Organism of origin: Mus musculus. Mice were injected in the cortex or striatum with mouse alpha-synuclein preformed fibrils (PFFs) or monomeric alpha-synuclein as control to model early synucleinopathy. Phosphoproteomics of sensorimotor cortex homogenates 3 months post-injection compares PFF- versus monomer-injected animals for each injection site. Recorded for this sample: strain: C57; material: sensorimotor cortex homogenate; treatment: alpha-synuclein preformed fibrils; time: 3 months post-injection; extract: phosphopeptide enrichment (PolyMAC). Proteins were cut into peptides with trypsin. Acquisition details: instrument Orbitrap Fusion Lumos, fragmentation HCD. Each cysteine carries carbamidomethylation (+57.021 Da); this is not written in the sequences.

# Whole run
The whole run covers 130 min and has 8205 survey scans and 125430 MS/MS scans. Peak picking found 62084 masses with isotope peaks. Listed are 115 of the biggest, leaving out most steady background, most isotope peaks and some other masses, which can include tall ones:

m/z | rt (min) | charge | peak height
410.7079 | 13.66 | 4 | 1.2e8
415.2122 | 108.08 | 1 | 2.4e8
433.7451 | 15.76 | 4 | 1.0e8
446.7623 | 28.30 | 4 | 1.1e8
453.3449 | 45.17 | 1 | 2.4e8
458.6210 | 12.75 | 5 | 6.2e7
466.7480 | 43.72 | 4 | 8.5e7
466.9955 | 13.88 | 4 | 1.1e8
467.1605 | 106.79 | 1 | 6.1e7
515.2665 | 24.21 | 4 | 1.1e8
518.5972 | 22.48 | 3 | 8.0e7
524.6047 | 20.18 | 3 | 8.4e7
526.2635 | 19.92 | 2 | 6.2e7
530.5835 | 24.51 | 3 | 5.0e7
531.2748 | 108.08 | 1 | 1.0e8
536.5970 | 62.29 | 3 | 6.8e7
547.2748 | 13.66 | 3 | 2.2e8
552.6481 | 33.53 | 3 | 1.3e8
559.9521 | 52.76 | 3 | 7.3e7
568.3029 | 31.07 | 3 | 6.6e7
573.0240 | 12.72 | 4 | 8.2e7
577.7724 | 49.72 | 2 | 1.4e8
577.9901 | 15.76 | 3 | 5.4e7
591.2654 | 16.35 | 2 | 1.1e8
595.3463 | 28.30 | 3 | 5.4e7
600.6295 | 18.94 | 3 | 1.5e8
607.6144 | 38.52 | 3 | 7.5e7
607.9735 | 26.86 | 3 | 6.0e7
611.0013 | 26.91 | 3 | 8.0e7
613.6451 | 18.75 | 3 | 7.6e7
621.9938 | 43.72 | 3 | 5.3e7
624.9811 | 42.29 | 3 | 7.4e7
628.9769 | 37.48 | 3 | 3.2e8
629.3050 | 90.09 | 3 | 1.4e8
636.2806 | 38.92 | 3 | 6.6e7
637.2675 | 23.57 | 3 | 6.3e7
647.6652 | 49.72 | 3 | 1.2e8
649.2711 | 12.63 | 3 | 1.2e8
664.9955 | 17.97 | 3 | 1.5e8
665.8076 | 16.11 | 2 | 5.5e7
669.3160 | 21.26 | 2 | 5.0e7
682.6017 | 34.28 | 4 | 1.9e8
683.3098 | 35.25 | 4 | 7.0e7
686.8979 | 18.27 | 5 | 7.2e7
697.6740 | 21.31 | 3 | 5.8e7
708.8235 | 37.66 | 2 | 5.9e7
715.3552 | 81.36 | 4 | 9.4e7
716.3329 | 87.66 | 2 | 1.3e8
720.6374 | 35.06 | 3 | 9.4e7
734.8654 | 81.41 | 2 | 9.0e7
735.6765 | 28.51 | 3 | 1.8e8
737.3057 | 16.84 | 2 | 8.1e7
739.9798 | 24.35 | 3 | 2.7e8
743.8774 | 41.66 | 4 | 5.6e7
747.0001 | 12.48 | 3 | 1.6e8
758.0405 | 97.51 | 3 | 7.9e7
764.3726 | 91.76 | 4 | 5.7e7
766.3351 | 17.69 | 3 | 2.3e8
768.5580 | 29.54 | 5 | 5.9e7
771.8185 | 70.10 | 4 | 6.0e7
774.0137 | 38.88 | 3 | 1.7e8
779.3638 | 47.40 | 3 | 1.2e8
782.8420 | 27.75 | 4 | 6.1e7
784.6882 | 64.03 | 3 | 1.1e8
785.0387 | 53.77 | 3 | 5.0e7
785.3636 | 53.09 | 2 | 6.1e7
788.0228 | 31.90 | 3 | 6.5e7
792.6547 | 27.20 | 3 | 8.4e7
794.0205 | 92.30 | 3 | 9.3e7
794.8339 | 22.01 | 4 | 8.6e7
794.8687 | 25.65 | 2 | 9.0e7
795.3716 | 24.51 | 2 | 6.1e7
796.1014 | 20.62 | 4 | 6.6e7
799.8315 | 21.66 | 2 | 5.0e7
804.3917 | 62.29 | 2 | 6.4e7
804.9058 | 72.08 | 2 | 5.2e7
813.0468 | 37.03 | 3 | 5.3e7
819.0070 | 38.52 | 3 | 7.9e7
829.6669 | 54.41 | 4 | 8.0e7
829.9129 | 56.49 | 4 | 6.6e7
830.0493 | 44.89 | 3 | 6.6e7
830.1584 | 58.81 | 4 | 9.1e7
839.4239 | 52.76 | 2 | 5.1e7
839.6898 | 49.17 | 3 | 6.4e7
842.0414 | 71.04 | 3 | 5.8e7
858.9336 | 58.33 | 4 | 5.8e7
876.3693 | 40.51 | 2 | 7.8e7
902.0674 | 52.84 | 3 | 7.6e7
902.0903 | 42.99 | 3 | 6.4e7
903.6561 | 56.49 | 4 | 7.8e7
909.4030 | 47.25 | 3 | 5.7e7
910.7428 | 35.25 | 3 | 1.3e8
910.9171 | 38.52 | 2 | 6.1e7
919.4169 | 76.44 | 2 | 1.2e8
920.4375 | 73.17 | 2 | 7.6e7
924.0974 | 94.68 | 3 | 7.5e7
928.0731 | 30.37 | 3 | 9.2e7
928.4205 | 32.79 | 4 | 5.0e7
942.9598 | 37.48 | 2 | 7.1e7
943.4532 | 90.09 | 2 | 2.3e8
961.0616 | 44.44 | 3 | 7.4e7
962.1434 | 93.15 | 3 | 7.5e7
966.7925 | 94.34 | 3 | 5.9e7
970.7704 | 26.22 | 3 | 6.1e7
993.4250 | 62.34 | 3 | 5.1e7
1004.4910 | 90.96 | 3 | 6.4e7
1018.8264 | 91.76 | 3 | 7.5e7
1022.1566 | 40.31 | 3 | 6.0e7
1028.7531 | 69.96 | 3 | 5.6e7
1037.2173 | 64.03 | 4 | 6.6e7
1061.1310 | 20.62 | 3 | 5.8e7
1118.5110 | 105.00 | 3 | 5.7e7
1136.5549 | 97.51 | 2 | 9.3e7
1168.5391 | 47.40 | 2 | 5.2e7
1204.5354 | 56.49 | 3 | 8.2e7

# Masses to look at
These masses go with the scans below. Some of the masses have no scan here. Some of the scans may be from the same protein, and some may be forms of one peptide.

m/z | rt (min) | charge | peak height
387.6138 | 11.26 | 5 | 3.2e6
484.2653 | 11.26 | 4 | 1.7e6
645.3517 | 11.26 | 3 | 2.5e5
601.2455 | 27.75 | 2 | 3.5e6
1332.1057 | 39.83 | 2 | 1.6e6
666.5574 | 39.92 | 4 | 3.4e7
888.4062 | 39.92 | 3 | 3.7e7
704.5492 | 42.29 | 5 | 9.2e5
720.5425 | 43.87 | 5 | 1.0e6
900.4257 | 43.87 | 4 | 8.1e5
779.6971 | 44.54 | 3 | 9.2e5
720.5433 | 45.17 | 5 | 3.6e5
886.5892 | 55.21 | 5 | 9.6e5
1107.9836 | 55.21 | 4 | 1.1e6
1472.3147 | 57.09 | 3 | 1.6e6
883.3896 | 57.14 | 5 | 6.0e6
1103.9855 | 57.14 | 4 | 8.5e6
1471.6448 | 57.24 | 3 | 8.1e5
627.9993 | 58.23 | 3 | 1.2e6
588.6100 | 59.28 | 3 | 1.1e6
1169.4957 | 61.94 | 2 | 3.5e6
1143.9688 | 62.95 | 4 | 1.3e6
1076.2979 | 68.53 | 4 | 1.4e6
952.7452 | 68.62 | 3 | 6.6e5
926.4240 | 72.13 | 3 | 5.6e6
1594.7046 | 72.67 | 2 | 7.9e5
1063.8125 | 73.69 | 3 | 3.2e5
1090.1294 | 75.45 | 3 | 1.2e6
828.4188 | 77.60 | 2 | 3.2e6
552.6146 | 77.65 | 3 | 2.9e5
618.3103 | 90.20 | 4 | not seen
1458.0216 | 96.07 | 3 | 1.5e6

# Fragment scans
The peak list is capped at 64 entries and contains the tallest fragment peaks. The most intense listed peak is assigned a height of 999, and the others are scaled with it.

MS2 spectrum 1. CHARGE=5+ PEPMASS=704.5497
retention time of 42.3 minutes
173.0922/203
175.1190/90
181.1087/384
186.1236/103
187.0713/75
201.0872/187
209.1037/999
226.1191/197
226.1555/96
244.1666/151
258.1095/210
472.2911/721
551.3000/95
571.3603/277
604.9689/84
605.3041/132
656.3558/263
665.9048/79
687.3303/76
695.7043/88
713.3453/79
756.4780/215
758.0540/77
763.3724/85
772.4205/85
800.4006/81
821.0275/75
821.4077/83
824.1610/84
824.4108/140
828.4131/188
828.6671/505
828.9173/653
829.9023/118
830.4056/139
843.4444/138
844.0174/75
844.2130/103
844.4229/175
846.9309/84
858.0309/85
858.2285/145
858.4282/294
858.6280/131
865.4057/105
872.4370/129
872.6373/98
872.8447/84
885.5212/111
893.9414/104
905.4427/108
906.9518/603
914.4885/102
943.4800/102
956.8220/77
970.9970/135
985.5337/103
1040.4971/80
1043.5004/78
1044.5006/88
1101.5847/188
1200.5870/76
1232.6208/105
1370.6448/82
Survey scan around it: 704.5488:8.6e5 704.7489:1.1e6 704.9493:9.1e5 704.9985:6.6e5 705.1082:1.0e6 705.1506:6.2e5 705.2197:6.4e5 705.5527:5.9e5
Explained peaks: 173.09 = int AE-CO | 175.12 = y1 | 181.11 = a2 | 186.12 = int GK | 187.07 = int DA | 201.09 = int AE | 209.10 = b2 | 226.12 = int APG | 226.16 = int KP | 258.11 = int EQ | 472.29 = y4 | 551.30 = y10²⁺ | 571.36 = y5 | 604.97 = y17³⁺ | 605.30 = y17³⁺+i | 756.48 = y7 | 821.41 = y15-NH3²⁺ | 829.90 = y15²⁺ | 830.41 = y15²⁺+i | 858.43 = y16²⁺ | 885.52 = y8 | 893.94 = b17-NH3²⁺ | 906.95 = y17²⁺ | 971.00 = y18²⁺ | 1101.58 = y10 | 1200.59 = b23-H2O²⁺ | 1232.62 = y11
Call: HAPGVSKEDAEEQTVKPGPEEAMSEEGKVPLSR
Match confidence: 0.90
From: Microtubule-associated protein 1A (Map1a, Q9QYR6)

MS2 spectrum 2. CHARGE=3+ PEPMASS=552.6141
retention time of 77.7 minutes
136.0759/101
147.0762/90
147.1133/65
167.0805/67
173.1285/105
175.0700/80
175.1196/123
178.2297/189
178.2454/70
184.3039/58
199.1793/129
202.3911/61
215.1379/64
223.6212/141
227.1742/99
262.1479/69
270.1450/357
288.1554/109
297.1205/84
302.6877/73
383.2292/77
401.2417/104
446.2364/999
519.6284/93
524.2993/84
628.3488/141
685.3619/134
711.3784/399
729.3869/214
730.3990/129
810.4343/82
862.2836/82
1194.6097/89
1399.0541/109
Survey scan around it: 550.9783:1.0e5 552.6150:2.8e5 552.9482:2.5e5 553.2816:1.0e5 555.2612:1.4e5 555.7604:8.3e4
Explained peaks: 147.08 = a2 | 175.07 = b2 | 175.12 = y1 | 199.18 = int LL-CO | 223.62 = y4²⁺ | 227.17 = int LL | 262.15 = y2 | 270.15 = b3-H2O | 288.16 = b3 | 383.23 = b4-H2O | 401.24 = b4 | 446.24 = y4 | 628.35 = y6-H3PO4 | 729.39 = y7-H3PO4 | 730.40 = b7
Call: SSLLLDTVTS(ph)IPSSR
Match confidence: 0.90
Also possible: SSLLLDTVT(ph)SIPSSR, 0.05
Same sequence; the site is what is uncertain.
From: Microtubule-associated protein 1A (Map1a, Q9QYR6)

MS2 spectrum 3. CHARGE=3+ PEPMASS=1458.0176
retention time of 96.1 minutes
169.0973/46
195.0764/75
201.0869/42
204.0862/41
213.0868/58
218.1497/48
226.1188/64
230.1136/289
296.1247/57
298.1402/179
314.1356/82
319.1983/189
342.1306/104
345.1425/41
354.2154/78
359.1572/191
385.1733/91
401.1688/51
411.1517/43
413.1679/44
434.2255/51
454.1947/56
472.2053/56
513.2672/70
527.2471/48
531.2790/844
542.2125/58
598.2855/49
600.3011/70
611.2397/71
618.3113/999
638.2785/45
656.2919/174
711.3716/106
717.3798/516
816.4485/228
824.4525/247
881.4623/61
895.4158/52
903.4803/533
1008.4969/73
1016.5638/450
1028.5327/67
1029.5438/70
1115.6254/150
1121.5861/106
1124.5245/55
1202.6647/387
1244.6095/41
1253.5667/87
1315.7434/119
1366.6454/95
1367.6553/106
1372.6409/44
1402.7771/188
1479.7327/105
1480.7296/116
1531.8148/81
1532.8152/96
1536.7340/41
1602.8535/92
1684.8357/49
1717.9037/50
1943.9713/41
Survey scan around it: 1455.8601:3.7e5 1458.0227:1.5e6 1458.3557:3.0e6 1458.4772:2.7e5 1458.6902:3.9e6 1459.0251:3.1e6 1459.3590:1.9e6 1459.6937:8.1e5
Explained peaks: 169.10 = int PA | 201.09 = int AE | 213.09 = b2-NH3 | 218.15 = y2 | 226.12 = int PQ | 230.11 = b2 | 296.12 = int PDT-H2O | 298.14 = int EPA | 314.14 = int PDT | 319.20 = y3 | 342.13 = b3-NH3 | 345.14 = int TDQ | 354.22 = int PQK | 359.16 = b3 | 385.17 = int PDTA | 401.17 = int SPDT | 413.17 = int PEDA | 434.23 = y4 | 513.27 = y5-H2O | 527.25 = b5 | 531.28 = y5 | 542.21 = int PEDAE | 598.29 = int PQKDE | 600.30 = y6-H2O | 618.31 = y6 | 638.28 = b6-H2O | 656.29 = b6 | 711.37 = int PQKDEL | 717.38 = y7 | 816.45 = y8 | 903.48 = y9 | 1016.56 = y10 | 1115.63 = y11 | 1124.52 = b10 | 1202.66 = y12 | 1253.57 = b11 | 1315.74 = y13 | 1366.65 = b12 | 1367.66 = b12+i | 1402.78 = y14 | 1479.73 = b13 | 1480.73 = b13+i | 1531.81 = y15 | 1532.82 = y15+i | 1602.85 = y16 | 1717.90 = y17 | 1943.97 = y19
Call: TQEPAEPQKDELLGFTDQSFS(ph)PEDAESLSVLSVVSPDTAK
Match confidence: 0.70
Also possible: TQEPAEPQKDELLGFTDQS(ph)FSPEDAESLSVLSVVSPDTAK, 0.20; TQEPAEPQKDELLGFT(ph)DQSFSPEDAESLSVLSVVSPDTAK, 0.10
Same sequence; the site is what is uncertain.
From: Microtubule-associated protein 1A (Map1a, Q9QYR6)

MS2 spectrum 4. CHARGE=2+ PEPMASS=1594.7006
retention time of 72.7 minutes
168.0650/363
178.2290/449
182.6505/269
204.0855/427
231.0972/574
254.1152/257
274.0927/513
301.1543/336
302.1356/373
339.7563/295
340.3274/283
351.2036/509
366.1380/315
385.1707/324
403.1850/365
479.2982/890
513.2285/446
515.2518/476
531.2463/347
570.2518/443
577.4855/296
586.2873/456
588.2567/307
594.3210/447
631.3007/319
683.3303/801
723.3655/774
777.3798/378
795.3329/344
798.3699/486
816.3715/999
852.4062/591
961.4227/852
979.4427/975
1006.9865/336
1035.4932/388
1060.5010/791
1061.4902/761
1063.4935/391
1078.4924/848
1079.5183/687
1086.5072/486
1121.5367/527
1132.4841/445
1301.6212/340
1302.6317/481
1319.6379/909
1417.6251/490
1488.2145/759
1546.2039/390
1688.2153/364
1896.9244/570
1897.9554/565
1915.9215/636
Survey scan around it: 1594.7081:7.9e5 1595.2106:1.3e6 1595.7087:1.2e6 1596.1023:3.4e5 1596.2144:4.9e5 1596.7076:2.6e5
Explained peaks: 231.10 = b2 | 302.14 = b3 | 351.20 = y3 | 385.17 = b4-H2O | 403.19 = b4 | 479.30 = y4 | 513.23 = b5-H2O | 531.25 = b5 | 570.25 = b6-H2O | 588.26 = b6 | 594.32 = y5 | 683.33 = b7-H2O | 723.37 = y6 | 798.37 = b8-H2O | 816.37 = b8 | 852.41 = y7 | 961.42 = b9-H2O | 979.44 = b9 | 1035.49 = y9-NH3 | 1060.50 = b10-H2O | 1061.49 = b10-NH3 | 1078.49 = b10 | 1121.54 = y10-H3PO4 | 1319.64 = y12-H3PO4 | 1417.63 = y12
Call: TEATQGLDYVPSAGTIS(ph)PTS(ph)SLEEDKGFK
Match confidence: 0.40
Also possible: TEATQGLDYVPSAGTIS(ph)PTSS(ph)LEEDKGFK, 0.35; TEATQGLDYVPSAGTIS(ph)PT(ph)SSLEEDKGFK, 0.15
Same sequence; the site is what is uncertain.
From: Microtubule-associated protein 1A (Map1a, Q9QYR6)

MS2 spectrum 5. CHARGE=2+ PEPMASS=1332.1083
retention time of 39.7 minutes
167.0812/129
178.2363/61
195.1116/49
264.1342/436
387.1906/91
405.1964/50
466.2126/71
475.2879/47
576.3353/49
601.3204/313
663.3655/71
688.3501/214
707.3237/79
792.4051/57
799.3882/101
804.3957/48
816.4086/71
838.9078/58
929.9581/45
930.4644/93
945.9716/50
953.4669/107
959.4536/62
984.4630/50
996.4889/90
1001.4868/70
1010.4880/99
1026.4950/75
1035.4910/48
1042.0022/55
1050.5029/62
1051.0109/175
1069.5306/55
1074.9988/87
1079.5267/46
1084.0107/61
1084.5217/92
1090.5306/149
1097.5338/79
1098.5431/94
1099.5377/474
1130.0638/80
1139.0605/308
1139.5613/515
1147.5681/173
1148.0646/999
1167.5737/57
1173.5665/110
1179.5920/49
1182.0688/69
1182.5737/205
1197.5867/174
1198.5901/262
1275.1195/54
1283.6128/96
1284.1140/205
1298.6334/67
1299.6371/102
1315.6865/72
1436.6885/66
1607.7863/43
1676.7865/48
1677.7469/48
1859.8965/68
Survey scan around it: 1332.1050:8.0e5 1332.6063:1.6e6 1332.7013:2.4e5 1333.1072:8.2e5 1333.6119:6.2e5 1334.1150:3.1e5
Explained peaks: 387.19 = y3-H2O | 405.20 = y3 | 466.21 = b5-H3PO4 | 601.32 = y5 | 688.35 = y6 | 707.32 = b8-H3PO4 | 799.39 = y7-NH3 | 816.41 = y7 | 929.96 = y17²⁺ | 930.46 = y17²⁺+i | 953.47 = y8 | 1042.00 = y20-NH3²⁺ | 1050.50 = y20²⁺ | 1090.53 = y21-NH3²⁺ | 1139.06 = y22-NH3²⁺ | 1139.56 = y22-NH3²⁺+i | 1147.57 = y22²⁺ | 1182.07 = y23-H3PO4²⁺ | 1197.59 = y10 | 1298.63 = y11 | 1299.64 = y11+i
Call: MAS(ph)PPPSGPPSAAHTPFHQSPVEEK
Match confidence: 0.90
From: Microtubule-associated protein 1A (Map1a, Q9QYR6)

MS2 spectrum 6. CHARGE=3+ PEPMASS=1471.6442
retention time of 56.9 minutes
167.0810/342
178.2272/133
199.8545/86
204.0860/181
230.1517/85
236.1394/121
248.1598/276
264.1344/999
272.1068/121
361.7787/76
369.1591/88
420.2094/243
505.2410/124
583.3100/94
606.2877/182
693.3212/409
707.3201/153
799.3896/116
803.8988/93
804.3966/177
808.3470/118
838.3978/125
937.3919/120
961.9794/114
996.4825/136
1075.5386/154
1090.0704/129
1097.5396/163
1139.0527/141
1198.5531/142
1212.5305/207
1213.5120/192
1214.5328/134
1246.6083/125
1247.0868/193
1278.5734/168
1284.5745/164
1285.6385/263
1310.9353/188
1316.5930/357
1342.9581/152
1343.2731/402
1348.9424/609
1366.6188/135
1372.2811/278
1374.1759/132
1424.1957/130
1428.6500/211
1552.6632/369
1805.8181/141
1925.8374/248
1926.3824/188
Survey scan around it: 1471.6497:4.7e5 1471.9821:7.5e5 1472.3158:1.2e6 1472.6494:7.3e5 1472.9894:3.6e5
Explained peaks: 230.15 = y2-H2O | 248.16 = y2 | 272.11 = b3-H3PO4 | 369.16 = b4-H3PO4 | 420.21 = y4 | 583.31 = int PVEEK | 606.29 = y5 | 693.32 = y6 | 707.32 = b8-H3PO4 | 808.35 = y7 | 937.39 = y8 | 1212.53 = y10 | 1366.62 = b26²⁺ | 1552.66 = y13
Call: MAS(ph)PPPSGPPSAAHTPFHQSPVEEKSEPQDFQEDSWGDTK
Match confidence: 0.45
Also possible: MASPPPSGPPSAAHTPFHQS(ph)PVEEKSEPQDFQEDSWGDTK, 0.15; MASPPPSGPPSAAHT(ph)PFHQSPVEEKSEPQDFQEDSWGDTK, 0.15; MASPPPS(ph)GPPSAAHTPFHQSPVEEKSEPQDFQEDSWGDTK, 0.05
Same sequence; the site is what is uncertain.
From: Microtubule-associated protein 1A (Map1a, Q9QYR6), if the peptide is right

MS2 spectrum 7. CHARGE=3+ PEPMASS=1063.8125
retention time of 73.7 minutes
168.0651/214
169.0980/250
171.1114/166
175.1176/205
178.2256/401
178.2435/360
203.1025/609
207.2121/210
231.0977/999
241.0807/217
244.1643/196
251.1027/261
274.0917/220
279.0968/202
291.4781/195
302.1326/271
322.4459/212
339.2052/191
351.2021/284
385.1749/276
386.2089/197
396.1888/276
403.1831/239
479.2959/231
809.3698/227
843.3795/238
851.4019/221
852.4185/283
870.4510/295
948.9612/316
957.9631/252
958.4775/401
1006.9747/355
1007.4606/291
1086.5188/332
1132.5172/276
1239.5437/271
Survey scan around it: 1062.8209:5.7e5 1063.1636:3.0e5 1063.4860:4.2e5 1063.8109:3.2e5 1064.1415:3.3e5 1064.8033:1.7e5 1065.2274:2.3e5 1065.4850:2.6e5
Explained peaks: 203.10 = a2 | 231.10 = b2 | 302.13 = b3 | 351.20 = y3 | 385.17 = b4-H2O | 403.18 = b4 | 479.30 = y4 | 809.37 = y14²⁺ | 852.42 = y7 | 1006.97 = y19-H3PO4²⁺
Call: TEATQGLDYVPS(ph)AGTIS(ph)PTSSLEEDKGFK at M+1
Match confidence: 0.20
Also possible: TEATQGLDYVPSAGTIS(ph)PTS(ph)SLEEDKGFK at M+1, 0.15; TEATQGLDYVPSAGTIS(ph)PTSS(ph)LEEDKGFK at M+1, 0.15; TEATQGLDYVPSAGT(ph)IS(ph)PTSSLEEDKGFK at M+1, 0.05
Same sequence; the site is what is uncertain.
From: Microtubule-associated protein 1A (Map1a, Q9QYR6), if the peptide is right

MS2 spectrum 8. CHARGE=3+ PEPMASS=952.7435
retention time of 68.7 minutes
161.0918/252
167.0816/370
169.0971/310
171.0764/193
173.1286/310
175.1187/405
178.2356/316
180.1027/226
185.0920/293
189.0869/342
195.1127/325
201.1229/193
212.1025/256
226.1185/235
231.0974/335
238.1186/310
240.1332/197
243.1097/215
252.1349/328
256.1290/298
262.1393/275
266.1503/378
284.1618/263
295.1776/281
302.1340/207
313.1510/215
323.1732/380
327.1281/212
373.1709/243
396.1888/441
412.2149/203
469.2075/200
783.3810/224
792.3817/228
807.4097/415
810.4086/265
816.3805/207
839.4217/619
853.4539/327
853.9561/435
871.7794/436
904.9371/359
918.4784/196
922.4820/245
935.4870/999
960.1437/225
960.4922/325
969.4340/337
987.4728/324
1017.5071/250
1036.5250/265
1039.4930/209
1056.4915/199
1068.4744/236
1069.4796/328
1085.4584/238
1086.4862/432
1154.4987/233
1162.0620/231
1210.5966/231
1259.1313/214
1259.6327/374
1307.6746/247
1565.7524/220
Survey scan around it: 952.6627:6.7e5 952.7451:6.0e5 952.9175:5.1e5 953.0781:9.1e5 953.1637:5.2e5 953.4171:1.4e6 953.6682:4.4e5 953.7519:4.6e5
Explained peaks: 231.10 = b2 | 262.14 = y2 | 302.13 = b3 | 373.17 = y3-H2O | 816.38 = b8
Call: TEATQGLDYVPSAGTIS(ph)PTSS(ph)LEEDK
Match confidence: 0.30
Also possible: TEATQGLDYVPSAGTIS(ph)PTS(ph)SLEEDK, 0.10; TEATQGLDYVPSAGTIS(ph)PT(ph)SSLEEDK, 0.05
Same sequence; the site is what is uncertain.
From: Microtubule-associated protein 1A (Map1a, Q9QYR6), if the peptide is right

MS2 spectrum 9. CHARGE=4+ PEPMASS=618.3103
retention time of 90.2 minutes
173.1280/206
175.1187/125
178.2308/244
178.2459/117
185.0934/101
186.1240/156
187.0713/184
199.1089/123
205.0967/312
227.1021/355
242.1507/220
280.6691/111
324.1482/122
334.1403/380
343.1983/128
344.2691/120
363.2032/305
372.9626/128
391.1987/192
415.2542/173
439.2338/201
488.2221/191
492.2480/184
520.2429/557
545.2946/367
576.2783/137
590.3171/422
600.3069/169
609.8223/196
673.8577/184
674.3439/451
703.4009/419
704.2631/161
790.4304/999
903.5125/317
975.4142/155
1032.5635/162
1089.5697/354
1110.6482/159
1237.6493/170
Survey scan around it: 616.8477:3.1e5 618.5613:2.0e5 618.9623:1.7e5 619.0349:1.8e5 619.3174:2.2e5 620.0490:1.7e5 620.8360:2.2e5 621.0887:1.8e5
Explained peaks: 186.12 = int GK | 187.07 = int GE | 199.11 = int PE-CO | 205.10 = int FG | 227.10 = int PE | 242.15 = b2 | 334.14 = int FGE | 343.20 = y6-H2O²⁺ | 545.29 = y10²⁺ | 590.32 = y5 | 609.82 = y11-H2O²⁺ | 673.86 = y12-H2O²⁺ | 674.34 = y12-NH3²⁺ | 703.40 = y6 | 704.26 = b6-H2O | 790.43 = y7 | 903.51 = y8 | 975.41 = b9-H2O | 1032.56 = y9 | 1089.57 = y10
Call: QLS(ph)PESLGTLQFGELSLGKEEK
Match confidence: 0.70
Also possible: QLSPES(ph)LGTLQFGELSLGKEEK, 0.15
Same sequence; the site is what is uncertain.
From: Microtubule-associated protein 1A (Map1a, Q9QYR6)

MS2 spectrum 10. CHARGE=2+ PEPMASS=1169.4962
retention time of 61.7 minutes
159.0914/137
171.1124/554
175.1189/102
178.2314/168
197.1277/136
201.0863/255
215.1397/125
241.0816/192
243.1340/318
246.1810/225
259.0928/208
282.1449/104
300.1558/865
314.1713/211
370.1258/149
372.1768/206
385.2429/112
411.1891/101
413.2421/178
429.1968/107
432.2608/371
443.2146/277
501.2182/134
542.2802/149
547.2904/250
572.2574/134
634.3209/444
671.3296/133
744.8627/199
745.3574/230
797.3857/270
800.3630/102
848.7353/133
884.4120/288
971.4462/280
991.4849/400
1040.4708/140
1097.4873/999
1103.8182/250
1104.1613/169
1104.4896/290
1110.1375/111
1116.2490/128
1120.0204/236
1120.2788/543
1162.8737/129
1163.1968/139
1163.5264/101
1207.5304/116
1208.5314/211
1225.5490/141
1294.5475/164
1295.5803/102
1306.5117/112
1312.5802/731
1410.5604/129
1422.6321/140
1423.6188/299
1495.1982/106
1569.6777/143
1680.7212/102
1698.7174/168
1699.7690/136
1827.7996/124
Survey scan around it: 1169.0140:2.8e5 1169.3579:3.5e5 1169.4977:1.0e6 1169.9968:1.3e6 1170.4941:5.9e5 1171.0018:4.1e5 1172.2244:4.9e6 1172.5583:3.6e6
Explained peaks: 159.09 = immonium W | 171.11 = b2 | 201.09 = int AE | 215.14 = int EL-CO | 241.08 = int EE-H2O | 243.13 = int EL | 246.18 = y2 | 259.09 = int EE | 282.14 = b3-H2O | 300.16 = b3 | 314.17 = int AEL | 372.18 = int ELE | 385.24 = a4 | 413.24 = b4 | 432.26 = y3 | 443.21 = int AELE | 501.22 = int ELEE | 542.28 = b5 | 547.29 = y4 | 634.32 = y5 | 671.33 = b6 | 797.39 = y6 | 800.36 = b7 | 884.41 = y7 | 971.45 = y8 | 1040.47 = y9-H3PO4 | 1097.49 = y10-H3PO4 | 1225.55 = y11-H3PO4 | 1306.51 = y11-NH3 | 1312.58 = y12-H3PO4 | 1410.56 = y12 | 1569.68 = y14-H3PO4 | 1698.72 = y15-H3PO4 | 1827.80 = y16-H3PO4
Call: VAELEEEQSQGS(ph)SSYSDWVK
Match confidence: 0.95
From: Microtubule-associated protein 1A (Map1a, Q9QYR6)

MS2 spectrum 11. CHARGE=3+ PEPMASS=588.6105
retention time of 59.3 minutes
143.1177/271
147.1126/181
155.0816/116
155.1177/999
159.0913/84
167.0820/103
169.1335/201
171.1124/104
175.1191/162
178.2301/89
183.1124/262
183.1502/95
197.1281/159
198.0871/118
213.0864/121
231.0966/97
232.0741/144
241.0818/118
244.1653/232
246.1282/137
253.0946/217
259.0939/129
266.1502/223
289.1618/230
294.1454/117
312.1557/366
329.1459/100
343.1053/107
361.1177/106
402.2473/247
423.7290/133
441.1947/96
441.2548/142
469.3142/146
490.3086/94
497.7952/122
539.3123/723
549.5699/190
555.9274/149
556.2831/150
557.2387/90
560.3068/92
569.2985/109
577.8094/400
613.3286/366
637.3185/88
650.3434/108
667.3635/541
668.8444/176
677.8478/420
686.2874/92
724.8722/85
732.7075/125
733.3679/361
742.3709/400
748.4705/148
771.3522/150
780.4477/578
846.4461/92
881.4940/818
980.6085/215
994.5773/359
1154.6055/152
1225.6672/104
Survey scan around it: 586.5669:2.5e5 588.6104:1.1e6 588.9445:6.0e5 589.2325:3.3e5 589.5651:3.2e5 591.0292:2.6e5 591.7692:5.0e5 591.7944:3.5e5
Explained peaks: 175.12 = y1 | 183.11 = b2-H3PO4 | 231.10 = int EE-CO | 232.07 = int AC | 241.08 = int EE-H2O | 253.09 = a2 | 259.09 = int EE | 289.16 = y2 | 312.16 = b3-H3PO4 | 343.11 = int EAC-H2O | 361.12 = int EAC | 402.25 = y3 | 441.19 = b4-H3PO4 | 441.25 = y7²⁺ | 497.80 = y8²⁺ | 539.31 = y4 | 569.30 = y9-NH3²⁺ | 577.81 = y9²⁺ | 613.33 = y10²⁺ | 650.34 = y5-NH3 | 667.36 = y5 | 668.84 = y11-H2O²⁺ | 677.85 = y11²⁺ | 733.37 = y12-H2O²⁺ | 742.37 = y12²⁺ | 780.45 = y6 | 881.49 = y7 | 994.58 = y8 | 1154.61 = y9
Call: S(ph)IEEACLTLQHLNR
Match confidence: 0.99
From: Microtubule-associated protein 1A (Map1a, Q9QYR6)

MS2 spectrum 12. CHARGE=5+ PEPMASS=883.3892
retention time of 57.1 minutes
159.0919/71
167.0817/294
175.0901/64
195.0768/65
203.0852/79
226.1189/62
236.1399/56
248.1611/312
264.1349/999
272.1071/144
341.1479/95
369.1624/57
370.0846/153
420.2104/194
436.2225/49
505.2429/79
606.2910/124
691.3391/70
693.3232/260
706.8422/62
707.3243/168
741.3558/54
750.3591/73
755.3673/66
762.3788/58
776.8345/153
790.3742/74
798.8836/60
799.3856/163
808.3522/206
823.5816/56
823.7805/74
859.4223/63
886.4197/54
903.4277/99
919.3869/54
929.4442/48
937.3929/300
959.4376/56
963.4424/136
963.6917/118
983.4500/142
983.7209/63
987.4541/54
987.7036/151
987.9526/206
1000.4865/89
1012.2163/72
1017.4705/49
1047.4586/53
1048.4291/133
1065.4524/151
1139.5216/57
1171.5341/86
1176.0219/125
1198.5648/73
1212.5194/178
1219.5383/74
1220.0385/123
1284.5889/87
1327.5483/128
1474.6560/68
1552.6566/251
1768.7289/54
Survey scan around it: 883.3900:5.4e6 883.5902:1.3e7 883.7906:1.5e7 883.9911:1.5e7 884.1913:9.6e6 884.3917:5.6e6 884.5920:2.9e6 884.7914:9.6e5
Explained peaks: 159.09 = immonium W | 175.09 = a2 | 203.09 = b2 | 226.12 = int PQ | 248.16 = y2 | 272.11 = b3-H3PO4 | 341.15 = int PQD | 369.16 = b4-H3PO4 | 370.08 = b3 | 420.21 = y4 | 436.22 = int PPPSG | 606.29 = y5 | 693.32 = y6 | 707.32 = b8-H3PO4 | 776.83 = y13²⁺ | 808.35 = y7 | 919.39 = y8-H2O | 937.39 = y8 | 1048.43 = y9-NH3 | 1065.45 = y9 | 1176.02 = y20²⁺ | 1212.52 = y10 | 1219.54 = y21²⁺ | 1220.04 = y21²⁺+i | 1327.55 = y11 | 1552.66 = y13 | 1768.73 = y15
Call: MAS(ph)PPPSGPPSAAHTPFHQSPVEEKSEPQDFQEDSWGDTK
Match confidence: 0.85
From: Microtubule-associated protein 1A (Map1a, Q9QYR6)

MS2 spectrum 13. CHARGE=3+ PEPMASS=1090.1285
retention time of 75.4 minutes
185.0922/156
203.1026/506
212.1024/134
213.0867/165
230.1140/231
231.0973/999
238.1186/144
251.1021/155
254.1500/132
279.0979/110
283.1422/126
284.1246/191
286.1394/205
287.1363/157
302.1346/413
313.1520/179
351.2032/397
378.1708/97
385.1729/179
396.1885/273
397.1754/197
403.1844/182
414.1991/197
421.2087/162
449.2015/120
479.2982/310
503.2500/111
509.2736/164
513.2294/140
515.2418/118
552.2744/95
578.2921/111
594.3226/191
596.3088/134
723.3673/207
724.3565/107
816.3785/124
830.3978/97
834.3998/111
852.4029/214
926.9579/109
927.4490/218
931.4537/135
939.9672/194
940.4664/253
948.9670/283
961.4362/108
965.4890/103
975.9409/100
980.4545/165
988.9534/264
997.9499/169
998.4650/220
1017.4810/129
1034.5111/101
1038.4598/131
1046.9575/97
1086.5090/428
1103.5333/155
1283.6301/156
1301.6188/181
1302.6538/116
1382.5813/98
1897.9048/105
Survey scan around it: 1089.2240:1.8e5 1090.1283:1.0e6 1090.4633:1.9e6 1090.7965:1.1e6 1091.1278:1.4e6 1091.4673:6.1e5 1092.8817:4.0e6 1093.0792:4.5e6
Explained peaks: 203.10 = a2 | 212.10 = int AGT-H2O | 213.09 = b2-H2O | 230.11 = int AGT | 231.10 = b2 | 284.12 = b3-H2O | 286.14 = int GLD | 287.14 = int TQG | 302.13 = b3 | 351.20 = y3 | 385.17 = b4-H2O | 403.18 = b4 | 414.20 = int QGLD | 449.20 = int GLDY | 479.30 = y4 | 513.23 = b5-H2O | 594.32 = y5 | 723.37 = y6 | 816.38 = b8 | 834.40 = y7-H2O | 852.40 = y7 | 961.44 = b9-H2O | 965.49 = y8 | 1034.51 = y9-H3PO4 | 1046.96 = y19-H3PO4²⁺
Call: TEATQGLDYVPS(ph)AGTIS(ph)PTSS(ph)LEEDKGFK
Match confidence: 0.20
Also possible: TEATQGLDYVPSAGTIS(ph)PTS(ph)S(ph)LEEDKGFK, 0.15; TEATQGLDYVPSAGT(ph)IS(ph)PTSS(ph)LEEDKGFK, 0.10; TEATQGLDYVPSAGTIS(ph)PT(ph)SS(ph)LEEDKGFK, 0.10
Same sequence; the site is what is uncertain.
From: Microtubule-associated protein 1A (Map1a, Q9QYR6), if the peptide is right

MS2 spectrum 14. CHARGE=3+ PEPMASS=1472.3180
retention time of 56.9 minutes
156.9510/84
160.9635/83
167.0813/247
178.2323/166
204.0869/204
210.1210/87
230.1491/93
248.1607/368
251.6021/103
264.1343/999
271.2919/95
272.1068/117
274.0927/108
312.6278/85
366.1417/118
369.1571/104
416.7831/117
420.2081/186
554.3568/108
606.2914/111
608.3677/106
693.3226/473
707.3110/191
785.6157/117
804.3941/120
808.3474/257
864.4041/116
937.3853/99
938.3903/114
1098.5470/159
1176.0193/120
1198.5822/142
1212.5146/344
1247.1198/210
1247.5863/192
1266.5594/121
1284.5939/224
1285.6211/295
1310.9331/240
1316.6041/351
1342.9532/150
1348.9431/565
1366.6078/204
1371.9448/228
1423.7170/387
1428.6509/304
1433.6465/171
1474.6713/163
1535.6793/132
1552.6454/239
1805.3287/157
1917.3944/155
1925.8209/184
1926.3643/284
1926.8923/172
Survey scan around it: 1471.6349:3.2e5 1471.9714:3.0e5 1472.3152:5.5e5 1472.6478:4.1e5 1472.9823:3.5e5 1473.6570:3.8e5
Explained peaks: 230.15 = y2-H2O | 248.16 = y2 | 272.11 = b3-H3PO4 | 369.16 = b4-H3PO4 | 420.21 = y4 | 606.29 = y5 | 693.32 = y6 | 707.31 = b8-H3PO4 | 808.35 = y7 | 937.39 = y8 | 938.39 = y8+i | 1176.02 = y20²⁺ | 1212.51 = y10 | 1366.61 = b26²⁺ | 1552.65 = y13
Call: MAS(ph)PPPSGPPSAAHTPFHQSPVEEKSEPQDFQEDSWGDTK at M+2
Match confidence: 0.30
Also possible: MASPPPSGPPSAAHTPFHQS(ph)PVEEKSEPQDFQEDSWGDTK at M+2, 0.30; MASPPPSGPPSAAHT(ph)PFHQSPVEEKSEPQDFQEDSWGDTK at M+2, 0.15; MASPPPS(ph)GPPSAAHTPFHQSPVEEKSEPQDFQEDSWGDTK at M+2, 0.05
Same sequence; the site is what is uncertain.
From: Microtubule-associated protein 1A (Map1a, Q9QYR6)

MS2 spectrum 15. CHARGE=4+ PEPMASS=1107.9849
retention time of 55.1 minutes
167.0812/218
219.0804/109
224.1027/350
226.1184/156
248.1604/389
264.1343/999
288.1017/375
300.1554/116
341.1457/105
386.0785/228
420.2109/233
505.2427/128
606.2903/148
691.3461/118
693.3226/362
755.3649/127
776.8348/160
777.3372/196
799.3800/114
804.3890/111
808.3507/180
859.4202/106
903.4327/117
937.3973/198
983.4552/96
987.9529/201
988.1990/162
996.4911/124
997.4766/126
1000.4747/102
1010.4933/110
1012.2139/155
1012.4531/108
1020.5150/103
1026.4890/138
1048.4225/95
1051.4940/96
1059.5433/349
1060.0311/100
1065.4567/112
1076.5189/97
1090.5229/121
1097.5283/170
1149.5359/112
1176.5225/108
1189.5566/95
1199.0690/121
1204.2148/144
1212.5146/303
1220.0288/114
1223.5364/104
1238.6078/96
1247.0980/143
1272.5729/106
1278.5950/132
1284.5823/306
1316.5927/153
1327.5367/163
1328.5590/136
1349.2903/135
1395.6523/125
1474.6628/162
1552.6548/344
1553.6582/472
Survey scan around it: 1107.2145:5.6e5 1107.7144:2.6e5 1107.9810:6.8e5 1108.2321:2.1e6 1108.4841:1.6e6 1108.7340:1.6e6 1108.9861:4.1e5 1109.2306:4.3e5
Against scan 12, this peptide measures about 16.00 Da heavier. Shared peaks include scan 12's y6, y7, y8, y9, y10, y11, y13 and y13²⁺. Moved by the same mass: scan 12's b2 to 219.08, b3 to 386.08.
Explained peaks: 219.08 = b2 | 248.16 = y2 | 288.10 = b3-H3PO4 | 341.15 = int PQD | 386.08 = b3 | 420.21 = y4 | 606.29 = y5 | 693.32 = y6 | 776.83 = y13²⁺ | 777.34 = y13²⁺+i | 808.35 = y7 | 937.40 = y8 | 1048.42 = y9-NH3 | 1065.46 = y9 | 1212.51 = y10 | 1327.54 = y11 | 1552.65 = y13 | 1553.66 = y13+i
Call: M(ox)AS(ph)PPPSGPPSAAHTPFHQSPVEEKSEPQDFQEDSWGDTK
Match confidence: 0.85
From: Microtubule-associated protein 1A (Map1a, Q9QYR6)

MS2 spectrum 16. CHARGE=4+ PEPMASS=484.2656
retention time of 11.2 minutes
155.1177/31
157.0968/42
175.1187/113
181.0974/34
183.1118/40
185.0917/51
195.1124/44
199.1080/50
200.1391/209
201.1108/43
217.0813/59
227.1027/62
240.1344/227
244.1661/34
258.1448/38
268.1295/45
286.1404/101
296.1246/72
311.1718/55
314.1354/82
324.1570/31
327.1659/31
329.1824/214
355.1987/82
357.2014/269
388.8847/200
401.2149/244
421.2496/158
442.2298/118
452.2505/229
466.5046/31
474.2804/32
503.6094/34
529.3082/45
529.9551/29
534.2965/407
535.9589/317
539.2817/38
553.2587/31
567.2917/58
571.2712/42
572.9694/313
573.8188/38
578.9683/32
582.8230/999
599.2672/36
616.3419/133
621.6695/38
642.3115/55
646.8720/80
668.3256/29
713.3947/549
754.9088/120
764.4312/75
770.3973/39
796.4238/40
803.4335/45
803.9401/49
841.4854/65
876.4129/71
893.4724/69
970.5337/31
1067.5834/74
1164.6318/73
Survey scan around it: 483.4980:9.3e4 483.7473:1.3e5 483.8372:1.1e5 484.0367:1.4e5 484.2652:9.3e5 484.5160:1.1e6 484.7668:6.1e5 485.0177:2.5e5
Explained peaks: 157.10 = int PS-CO | 175.12 = y1 | 183.11 = b2-NH3 | 185.09 = int PS | 195.11 = int PP | 199.11 = int EP-CO | 200.14 = b2 | 201.11 = y3²⁺ | 217.08 = int SE | 227.10 = int EP | 240.13 = int KE-H2O | 258.14 = int KE | 296.12 = int EPS-H2O | 311.17 = b3-H2O | 314.14 = int EPS | 324.16 = int PPE | 329.18 = b3 | 355.20 = int KEP | 357.20 = y6²⁺ | 388.88 = y10³⁺ | 401.21 = y3 | 421.25 = y7²⁺ | 442.23 = int KEPS | 452.25 = int EKPP | 466.50 = y16⁴⁺ | 503.61 = y13³⁺ | 529.31 = y4 | 534.30 = y9²⁺ | 535.96 = y14³⁺ | 539.28 = int PSEKP | 573.82 = y10-H2O²⁺ | 578.97 = y15³⁺ | 582.82 = y10²⁺ | 616.34 = y5 | 621.67 = y16³⁺ | 642.31 = b6 | 646.87 = y11²⁺ | 713.39 = y6 | 754.91 = y13²⁺ | 770.40 = b7 | 803.43 = y14²⁺ | 803.94 = y14²⁺+i | 841.49 = y7 | 970.53 = y8 | 1067.58 = y9 | 1164.63 = y10
Call: AKEPSEKPPEKPSKPER
Match confidence: 0.99
From: Microtubule-associated protein 1A (Map1a, Q9QYR6)

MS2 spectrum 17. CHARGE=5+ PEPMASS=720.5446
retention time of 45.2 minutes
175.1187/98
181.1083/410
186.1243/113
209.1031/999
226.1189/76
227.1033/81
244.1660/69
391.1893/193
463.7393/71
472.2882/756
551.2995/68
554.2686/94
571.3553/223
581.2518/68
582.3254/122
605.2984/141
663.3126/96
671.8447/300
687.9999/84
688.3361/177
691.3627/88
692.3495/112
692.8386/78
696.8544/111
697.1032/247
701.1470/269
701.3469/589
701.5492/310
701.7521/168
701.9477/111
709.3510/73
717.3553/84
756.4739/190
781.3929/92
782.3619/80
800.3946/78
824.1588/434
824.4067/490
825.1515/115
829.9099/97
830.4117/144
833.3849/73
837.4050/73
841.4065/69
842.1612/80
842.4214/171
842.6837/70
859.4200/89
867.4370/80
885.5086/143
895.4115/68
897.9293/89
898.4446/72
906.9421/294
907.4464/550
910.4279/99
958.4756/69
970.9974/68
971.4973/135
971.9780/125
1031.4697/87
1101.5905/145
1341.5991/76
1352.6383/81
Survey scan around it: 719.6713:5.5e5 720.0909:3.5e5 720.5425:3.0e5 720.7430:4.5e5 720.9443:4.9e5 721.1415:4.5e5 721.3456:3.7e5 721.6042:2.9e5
Against scan 1, the neutral mass is about 79.97 Da heavier. The peaks in common include scan 1's y5, y7, y8, y10, y10²⁺, y15²⁺, y17²⁺ and y18²⁺.
Explained peaks: 175.12 = y1 | 181.11 = a2 | 209.10 = b2 | 226.12 = int APG | 472.29 = y4 | 551.30 = y10²⁺ | 571.36 = y5 | 756.47 = y7 | 781.39 = y14²⁺ | 829.91 = y15²⁺ | 830.41 = y15²⁺+i | 885.51 = y8 | 897.93 = y17-H2O²⁺ | 898.44 = y17-NH3²⁺ | 906.94 = y17²⁺ | 907.45 = y17²⁺+i | 971.00 = y18²⁺ | 971.50 = y18²⁺+i | 1101.59 = y10
Call: HAPGVS(ph)KEDAEEQTVKPGPEEAMSEEGKVPLSR
Match confidence: 0.85
Also possible: HAPGVSKEDAEEQT(ph)VKPGPEEAMSEEGKVPLSR, 0.05
Same sequence; the site is what is uncertain.
From: Microtubule-associated protein 1A (Map1a, Q9QYR6)

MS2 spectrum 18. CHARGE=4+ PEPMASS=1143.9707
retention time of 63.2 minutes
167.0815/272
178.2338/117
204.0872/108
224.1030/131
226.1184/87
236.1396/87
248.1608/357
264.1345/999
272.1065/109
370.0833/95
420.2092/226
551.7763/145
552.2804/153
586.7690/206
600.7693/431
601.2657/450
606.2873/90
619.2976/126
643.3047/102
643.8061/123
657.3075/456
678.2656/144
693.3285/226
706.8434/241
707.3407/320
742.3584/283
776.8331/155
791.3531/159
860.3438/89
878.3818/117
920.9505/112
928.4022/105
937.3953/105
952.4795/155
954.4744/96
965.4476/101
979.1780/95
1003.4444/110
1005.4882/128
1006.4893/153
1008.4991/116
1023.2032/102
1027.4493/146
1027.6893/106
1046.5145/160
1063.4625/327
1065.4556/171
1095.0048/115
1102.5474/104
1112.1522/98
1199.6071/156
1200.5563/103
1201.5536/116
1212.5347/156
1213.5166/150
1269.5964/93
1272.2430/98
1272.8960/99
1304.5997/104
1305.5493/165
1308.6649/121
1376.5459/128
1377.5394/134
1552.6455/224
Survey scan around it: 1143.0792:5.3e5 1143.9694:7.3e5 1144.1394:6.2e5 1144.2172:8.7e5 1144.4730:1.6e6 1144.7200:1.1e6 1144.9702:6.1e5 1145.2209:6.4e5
Explained peaks: 248.16 = y2 | 272.11 = b3-H3PO4 | 370.08 = b3 | 420.21 = y4 | 606.29 = y5 | 693.33 = y6 | 776.83 = y13²⁺ | 928.40 = y23³⁺ | 937.40 = y8 | 1065.46 = y9 | 1212.53 = y10 | 1552.65 = y13
Call: MAS(ph)PPPSGPPSAAHT(ph)PFHQS(ph)PVEEKSEPQDFQEDSWGDTK
Match confidence: 0.25
Also possible: MAS(ph)PPPSGPPSAAHTPFHQS(ph)PVEEKS(ph)EPQDFQEDSWGDTK, 0.15; MAS(ph)PPPS(ph)GPPSAAHTPFHQS(ph)PVEEKSEPQDFQEDSWGDTK, 0.10; MAS(ph)PPPSGPPS(ph)AAHTPFHQS(ph)PVEEKSEPQDFQEDSWGDTK, 0.10
Same sequence; the site is what is uncertain.
From: Microtubule-associated protein 1A (Map1a, Q9QYR6), if the peptide is right

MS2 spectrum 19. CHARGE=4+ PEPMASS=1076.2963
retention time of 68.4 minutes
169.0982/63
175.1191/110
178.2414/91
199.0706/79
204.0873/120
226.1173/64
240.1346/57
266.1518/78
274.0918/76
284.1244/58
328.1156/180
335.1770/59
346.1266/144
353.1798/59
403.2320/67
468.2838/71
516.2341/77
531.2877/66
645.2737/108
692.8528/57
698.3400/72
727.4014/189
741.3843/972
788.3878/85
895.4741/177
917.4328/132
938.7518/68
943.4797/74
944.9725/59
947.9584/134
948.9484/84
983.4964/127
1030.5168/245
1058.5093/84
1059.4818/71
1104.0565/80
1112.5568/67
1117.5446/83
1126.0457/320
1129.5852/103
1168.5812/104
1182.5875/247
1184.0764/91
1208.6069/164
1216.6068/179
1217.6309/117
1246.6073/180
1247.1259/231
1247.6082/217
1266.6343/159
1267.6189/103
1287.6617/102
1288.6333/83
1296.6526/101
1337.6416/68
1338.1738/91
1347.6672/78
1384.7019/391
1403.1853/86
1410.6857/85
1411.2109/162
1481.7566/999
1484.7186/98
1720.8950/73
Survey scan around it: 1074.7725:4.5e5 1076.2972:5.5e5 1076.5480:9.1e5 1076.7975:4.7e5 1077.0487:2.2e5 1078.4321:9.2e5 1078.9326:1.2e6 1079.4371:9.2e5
Explained peaks: 169.10 = int PA | 175.12 = y1 | 199.07 = b2-H2O | 226.12 = int QP | 266.15 = y4²⁺ | 284.12 = int PAD | 328.12 = b3-H2O | 346.13 = b3 | 353.18 = int PPAS | 403.23 = y3 | 468.28 = int EKPL | 516.23 = b5 | 531.29 = y4 | 645.27 = b6 | 692.85 = y12²⁺ | 741.38 = y13²⁺ | 788.39 = y6 | 917.43 = y7 | 947.96 = b18²⁺ | 983.50 = b9 | 1030.52 = y8 | 1112.56 = y9-NH3 | 1117.54 = b22-NH3²⁺ | 1126.05 = b22²⁺ | 1129.59 = y9 | 1182.59 = b23²⁺ | 1216.61 = y10 | 1246.61 = b24²⁺ | 1266.63 = b12 | 1287.66 = y11 | 1337.64 = b13 | 1338.17 = b26-NH3²⁺ | 1384.70 = y12 | 1410.69 = b27²⁺ | 1481.76 = y13
Call: DTELGEKPLPADASEQGRPSTAIQVTQPPASVLEQEQVER at M+1
Match confidence: 0.80
Also possible: DTELGEKPLPADASEQGRPSTAIQ(deam)VTQPPASVLEQEQVER, 0.05
A deamidated peptide is hard to tell from a heavier isotope of the unmodified one.
From: Microtubule-associated protein 1A (Map1a, Q9QYR6)

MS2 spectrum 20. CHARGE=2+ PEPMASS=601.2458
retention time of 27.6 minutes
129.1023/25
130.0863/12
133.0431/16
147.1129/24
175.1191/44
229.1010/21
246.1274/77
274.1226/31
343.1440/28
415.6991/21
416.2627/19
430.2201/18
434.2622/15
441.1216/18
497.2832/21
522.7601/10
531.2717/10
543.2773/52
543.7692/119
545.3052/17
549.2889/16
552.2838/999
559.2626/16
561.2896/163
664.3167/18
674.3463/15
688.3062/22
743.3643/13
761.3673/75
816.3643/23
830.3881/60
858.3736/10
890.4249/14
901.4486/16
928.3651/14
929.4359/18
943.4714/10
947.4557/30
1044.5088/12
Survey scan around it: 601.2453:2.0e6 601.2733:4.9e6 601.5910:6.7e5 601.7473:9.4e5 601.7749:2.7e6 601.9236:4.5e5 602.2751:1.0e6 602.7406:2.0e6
Explained peaks: 129.10 = y1-H2O | 130.09 = y1-NH3 | 133.04 = a1 | 147.11 = y1 | 246.13 = a2 | 274.12 = b2 | 343.14 = b3-H3PO4 | 415.70 = y8-H3PO4²⁺ | 434.26 = y4 | 441.12 = b3 | 549.29 = y5 | 664.32 = y6 | 743.36 = y7-H2O | 761.37 = y7 | 830.39 = y8-H3PO4 | 928.37 = y8 | 943.47 = y9-H3PO4
Call: CLS(ph)PDDSTVK
Match confidence: 0.99
From: Microtubule-associated protein 1A (Map1a, Q9QYR6)

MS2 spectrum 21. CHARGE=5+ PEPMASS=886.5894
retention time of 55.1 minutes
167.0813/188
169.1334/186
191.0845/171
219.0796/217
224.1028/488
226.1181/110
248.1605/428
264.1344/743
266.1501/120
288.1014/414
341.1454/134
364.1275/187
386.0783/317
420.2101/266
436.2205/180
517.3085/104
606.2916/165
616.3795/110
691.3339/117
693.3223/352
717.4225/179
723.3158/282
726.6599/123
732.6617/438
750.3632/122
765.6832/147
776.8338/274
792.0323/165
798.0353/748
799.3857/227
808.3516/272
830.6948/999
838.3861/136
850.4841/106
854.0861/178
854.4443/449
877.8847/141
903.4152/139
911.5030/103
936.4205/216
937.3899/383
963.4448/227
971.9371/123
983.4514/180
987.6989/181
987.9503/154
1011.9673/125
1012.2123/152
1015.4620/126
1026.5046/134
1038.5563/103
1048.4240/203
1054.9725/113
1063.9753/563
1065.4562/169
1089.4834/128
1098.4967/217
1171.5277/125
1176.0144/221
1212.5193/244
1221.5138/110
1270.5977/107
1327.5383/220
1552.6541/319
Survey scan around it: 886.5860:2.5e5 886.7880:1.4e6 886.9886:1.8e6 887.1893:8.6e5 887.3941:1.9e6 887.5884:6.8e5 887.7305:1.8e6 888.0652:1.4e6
The same neutral mass as scan 15, at another charge and at about the same time. Recurring here: that scan's y6, y7, y8, y9, y10, y11, y13 and y13²⁺.
Explained peaks: 191.08 = a2 | 219.08 = b2 | 248.16 = y2 | 288.10 = b3-H3PO4 | 341.15 = int PQD | 386.08 = b3 | 420.21 = y4 | 436.22 = int PPPSG | 606.29 = y5 | 693.32 = y6 | 723.32 = b8-H3PO4 | 776.83 = y13²⁺ | 808.35 = y7 | 937.39 = y8 | 1048.42 = y9-NH3 | 1065.46 = y9 | 1176.01 = y20²⁺ | 1212.52 = y10 | 1327.54 = y11 | 1552.65 = y13
Call: M(ox)AS(ph)PPPSGPPSAAHTPFHQSPVEEKSEPQDFQEDSWGDTK
Match confidence: 0.85
From: Microtubule-associated protein 1A (Map1a, Q9QYR6)

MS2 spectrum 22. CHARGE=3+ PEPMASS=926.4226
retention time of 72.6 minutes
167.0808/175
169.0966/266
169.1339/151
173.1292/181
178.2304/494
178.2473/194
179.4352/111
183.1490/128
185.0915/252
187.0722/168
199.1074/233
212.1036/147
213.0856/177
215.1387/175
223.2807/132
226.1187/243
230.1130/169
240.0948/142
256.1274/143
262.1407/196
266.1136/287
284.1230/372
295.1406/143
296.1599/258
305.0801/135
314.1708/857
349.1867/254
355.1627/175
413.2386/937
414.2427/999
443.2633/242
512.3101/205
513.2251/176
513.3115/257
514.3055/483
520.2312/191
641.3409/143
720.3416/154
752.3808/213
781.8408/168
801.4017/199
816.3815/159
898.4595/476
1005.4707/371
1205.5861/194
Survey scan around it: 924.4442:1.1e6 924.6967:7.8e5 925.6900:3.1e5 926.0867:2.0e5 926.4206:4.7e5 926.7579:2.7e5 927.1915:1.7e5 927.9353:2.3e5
Explained peaks: 213.09 = b2-H2O | 262.14 = y2 | 284.12 = b3-H2O | 513.23 = b5-H2O | 520.23 = y4 | 720.34 = y6 | 816.38 = b8 | 1005.47 = y9 | 1205.59 = y11
Call: TEATQGLDYVPS(ph)AGTISPTSSLEEDK at M+1
Match confidence: 0.15
Also possible: TEATQGLDYVPSAGTIS(ph)PTSSLEEDK at M+1, 0.15; T(ph)EATQGLDYVPSAGTISPTSSLEEDK at M+1, 0.15; TEATQGLDYVPSAGT(ph)ISPTSSLEEDK at M+1, 0.10
Same sequence; the site is what is uncertain.
From: Microtubule-associated protein 1A (Map1a, Q9QYR6), if the peptide is right

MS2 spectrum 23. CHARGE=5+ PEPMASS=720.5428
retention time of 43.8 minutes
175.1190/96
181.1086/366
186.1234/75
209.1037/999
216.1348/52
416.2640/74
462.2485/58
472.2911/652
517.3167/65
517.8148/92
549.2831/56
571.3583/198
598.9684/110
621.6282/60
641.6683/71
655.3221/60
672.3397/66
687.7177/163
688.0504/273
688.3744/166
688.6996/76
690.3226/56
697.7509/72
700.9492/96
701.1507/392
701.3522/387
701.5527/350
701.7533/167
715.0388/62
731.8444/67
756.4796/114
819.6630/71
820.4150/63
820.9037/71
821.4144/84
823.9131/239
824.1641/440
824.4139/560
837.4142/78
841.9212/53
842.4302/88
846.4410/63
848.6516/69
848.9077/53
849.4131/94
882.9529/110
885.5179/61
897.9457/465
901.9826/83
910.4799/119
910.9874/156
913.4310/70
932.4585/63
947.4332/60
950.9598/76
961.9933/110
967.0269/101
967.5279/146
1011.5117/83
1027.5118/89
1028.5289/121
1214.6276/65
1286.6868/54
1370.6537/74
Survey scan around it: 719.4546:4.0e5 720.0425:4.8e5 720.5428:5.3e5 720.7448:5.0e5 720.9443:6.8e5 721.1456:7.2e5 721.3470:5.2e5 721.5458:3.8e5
The same precursor as scan 17. A modification may sit on another residue here, which would move the fragments between the two sites. Shared peaks include that scan's b2, y1, y4, y5, y7 and y8.
Explained peaks: 175.12 = y1 | 181.11 = a2 | 209.10 = b2 | 462.25 = b5 | 472.29 = y4 | 549.28 = b6 | 571.36 = y5 | 700.95 = precursor-H3PO4⁵⁺ | 756.48 = y7 | 820.90 = y15-H3PO4²⁺ | 849.41 = y16-H3PO4²⁺ | 885.52 = y8 | 897.95 = y17-H3PO4²⁺ | 961.99 = y18-H3PO4²⁺ | 1011.51 = y19-H3PO4²⁺ | 1214.63 = y11-H3PO4
Call: HAPGVSKEDAEEQTVKPGPEEAMS(ph)EEGKVPLSR
Match confidence: 0.90
From: Microtubule-associated protein 1A (Map1a, Q9QYR6)

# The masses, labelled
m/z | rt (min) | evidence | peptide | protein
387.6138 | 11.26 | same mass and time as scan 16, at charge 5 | AKEPSEKPPEKPSKPER | Map1a
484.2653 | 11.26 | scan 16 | AKEPSEKPPEKPSKPER | Map1a
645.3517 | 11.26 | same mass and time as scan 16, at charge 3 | AKEPSEKPPEKPSKPER | Map1a
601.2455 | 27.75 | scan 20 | CLS(ph)PDDSTVK | Map1a
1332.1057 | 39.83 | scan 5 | MAS(ph)PPPSGPPSAAHTPFHQSPVEEK | Map1a
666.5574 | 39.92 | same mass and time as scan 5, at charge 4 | MAS(ph)PPPSGPPSAAHTPFHQSPVEEK | Map1a
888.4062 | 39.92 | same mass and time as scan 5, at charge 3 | MAS(ph)PPPSGPPSAAHTPFHQSPVEEK | Map1a
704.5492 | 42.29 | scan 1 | HAPGVSKEDAEEQTVKPGPEEAMSEEGKVPLSR | Map1a
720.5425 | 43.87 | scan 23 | HAPGVSKEDAEEQTVKPGPEEAMS(ph)EEGKVPLSR | Map1a
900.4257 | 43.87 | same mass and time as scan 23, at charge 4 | HAPGVSKEDAEEQTVKPGPEEAMS(ph)EEGKVPLSR | Map1a
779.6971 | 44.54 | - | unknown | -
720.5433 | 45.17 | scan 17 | HAPGVS(ph)KEDAEEQTVKPGPEEAMSEEGKVPLSR (site uncertain) | Map1a
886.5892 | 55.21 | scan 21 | M(ox)AS(ph)PPPSGPPSAAHTPFHQSPVEEKSEPQDFQEDSWGDTK | Map1a
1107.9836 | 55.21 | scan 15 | M(ox)AS(ph)PPPSGPPSAAHTPFHQSPVEEKSEPQDFQEDSWGDTK | Map1a
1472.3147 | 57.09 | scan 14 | MAS(ph)PPPSGPPSAAHTPFHQSPVEEKSEPQDFQEDSWGDTK at M+2 (site uncertain) | Map1a
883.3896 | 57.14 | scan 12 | MAS(ph)PPPSGPPSAAHTPFHQSPVEEKSEPQDFQEDSWGDTK | Map1a
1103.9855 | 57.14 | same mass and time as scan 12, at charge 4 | MAS(ph)PPPSGPPSAAHTPFHQSPVEEKSEPQDFQEDSWGDTK | Map1a
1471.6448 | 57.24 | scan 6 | MAS(ph)PPPSGPPSAAHTPFHQSPVEEKSEPQDFQEDSWGDTK (only a guess) | Map1a, if the peptide is right
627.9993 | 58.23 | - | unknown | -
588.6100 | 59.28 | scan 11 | S(ph)IEEACLTLQHLNR | Map1a
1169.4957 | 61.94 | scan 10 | VAELEEEQSQGS(ph)SSYSDWVK | Map1a
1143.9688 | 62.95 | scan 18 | MAS(ph)PPPSGPPSAAHT(ph)PFHQS(ph)PVEEKSEPQDFQEDSWGDTK (only a guess) | Map1a, if the peptide is right
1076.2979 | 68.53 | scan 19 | DTELGEKPLPADASEQGRPSTAIQVTQPPASVLEQEQVER at M+1 (uncertain) | Map1a
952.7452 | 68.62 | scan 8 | TEATQGLDYVPSAGTIS(ph)PTSS(ph)LEEDK (only a guess) | Map1a, if the peptide is right
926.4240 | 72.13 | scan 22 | TEATQGLDYVPS(ph)AGTISPTSSLEEDK at M+1 (only a guess) | Map1a, if the peptide is right
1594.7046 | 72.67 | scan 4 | TEATQGLDYVPSAGTIS(ph)PTS(ph)SLEEDKGFK (site uncertain) | Map1a
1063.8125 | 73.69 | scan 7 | TEATQGLDYVPS(ph)AGTIS(ph)PTSSLEEDKGFK at M+1 (only a guess) | Map1a, if the peptide is right
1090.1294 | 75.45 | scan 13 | TEATQGLDYVPS(ph)AGTIS(ph)PTSS(ph)LEEDKGFK (only a guess) | Map1a, if the peptide is right
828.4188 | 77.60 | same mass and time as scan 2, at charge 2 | SSLLLDTVTS(ph)IPSSR (site uncertain) | Map1a
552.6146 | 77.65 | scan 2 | SSLLLDTVTS(ph)IPSSR (site uncertain) | Map1a
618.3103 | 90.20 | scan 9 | QLS(ph)PESLGTLQFGELSLGKEEK (site uncertain) | Map1a
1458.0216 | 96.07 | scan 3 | TQEPAEPQKDELLGFTDQSFS(ph)PEDAESLSVLSVVSPDTAK (site uncertain) | Map1a

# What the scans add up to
- Scans 1, 2, 3, 4, 5, 9, 10, 11, 12, 14, 15, 16, 17, 19, 20, 21 and 23: 12 peptides of Microtubule-associated protein 1A (Map1a, Q9QYR6). These scans cover residues 106-125, 155-168, 363-379, 551-590, 864-907, 979-1061, 1113-1152 and 1203-1224 of its 2776 residues. Scans 6, 7, 8, 13, 18 and 22 may belong here too.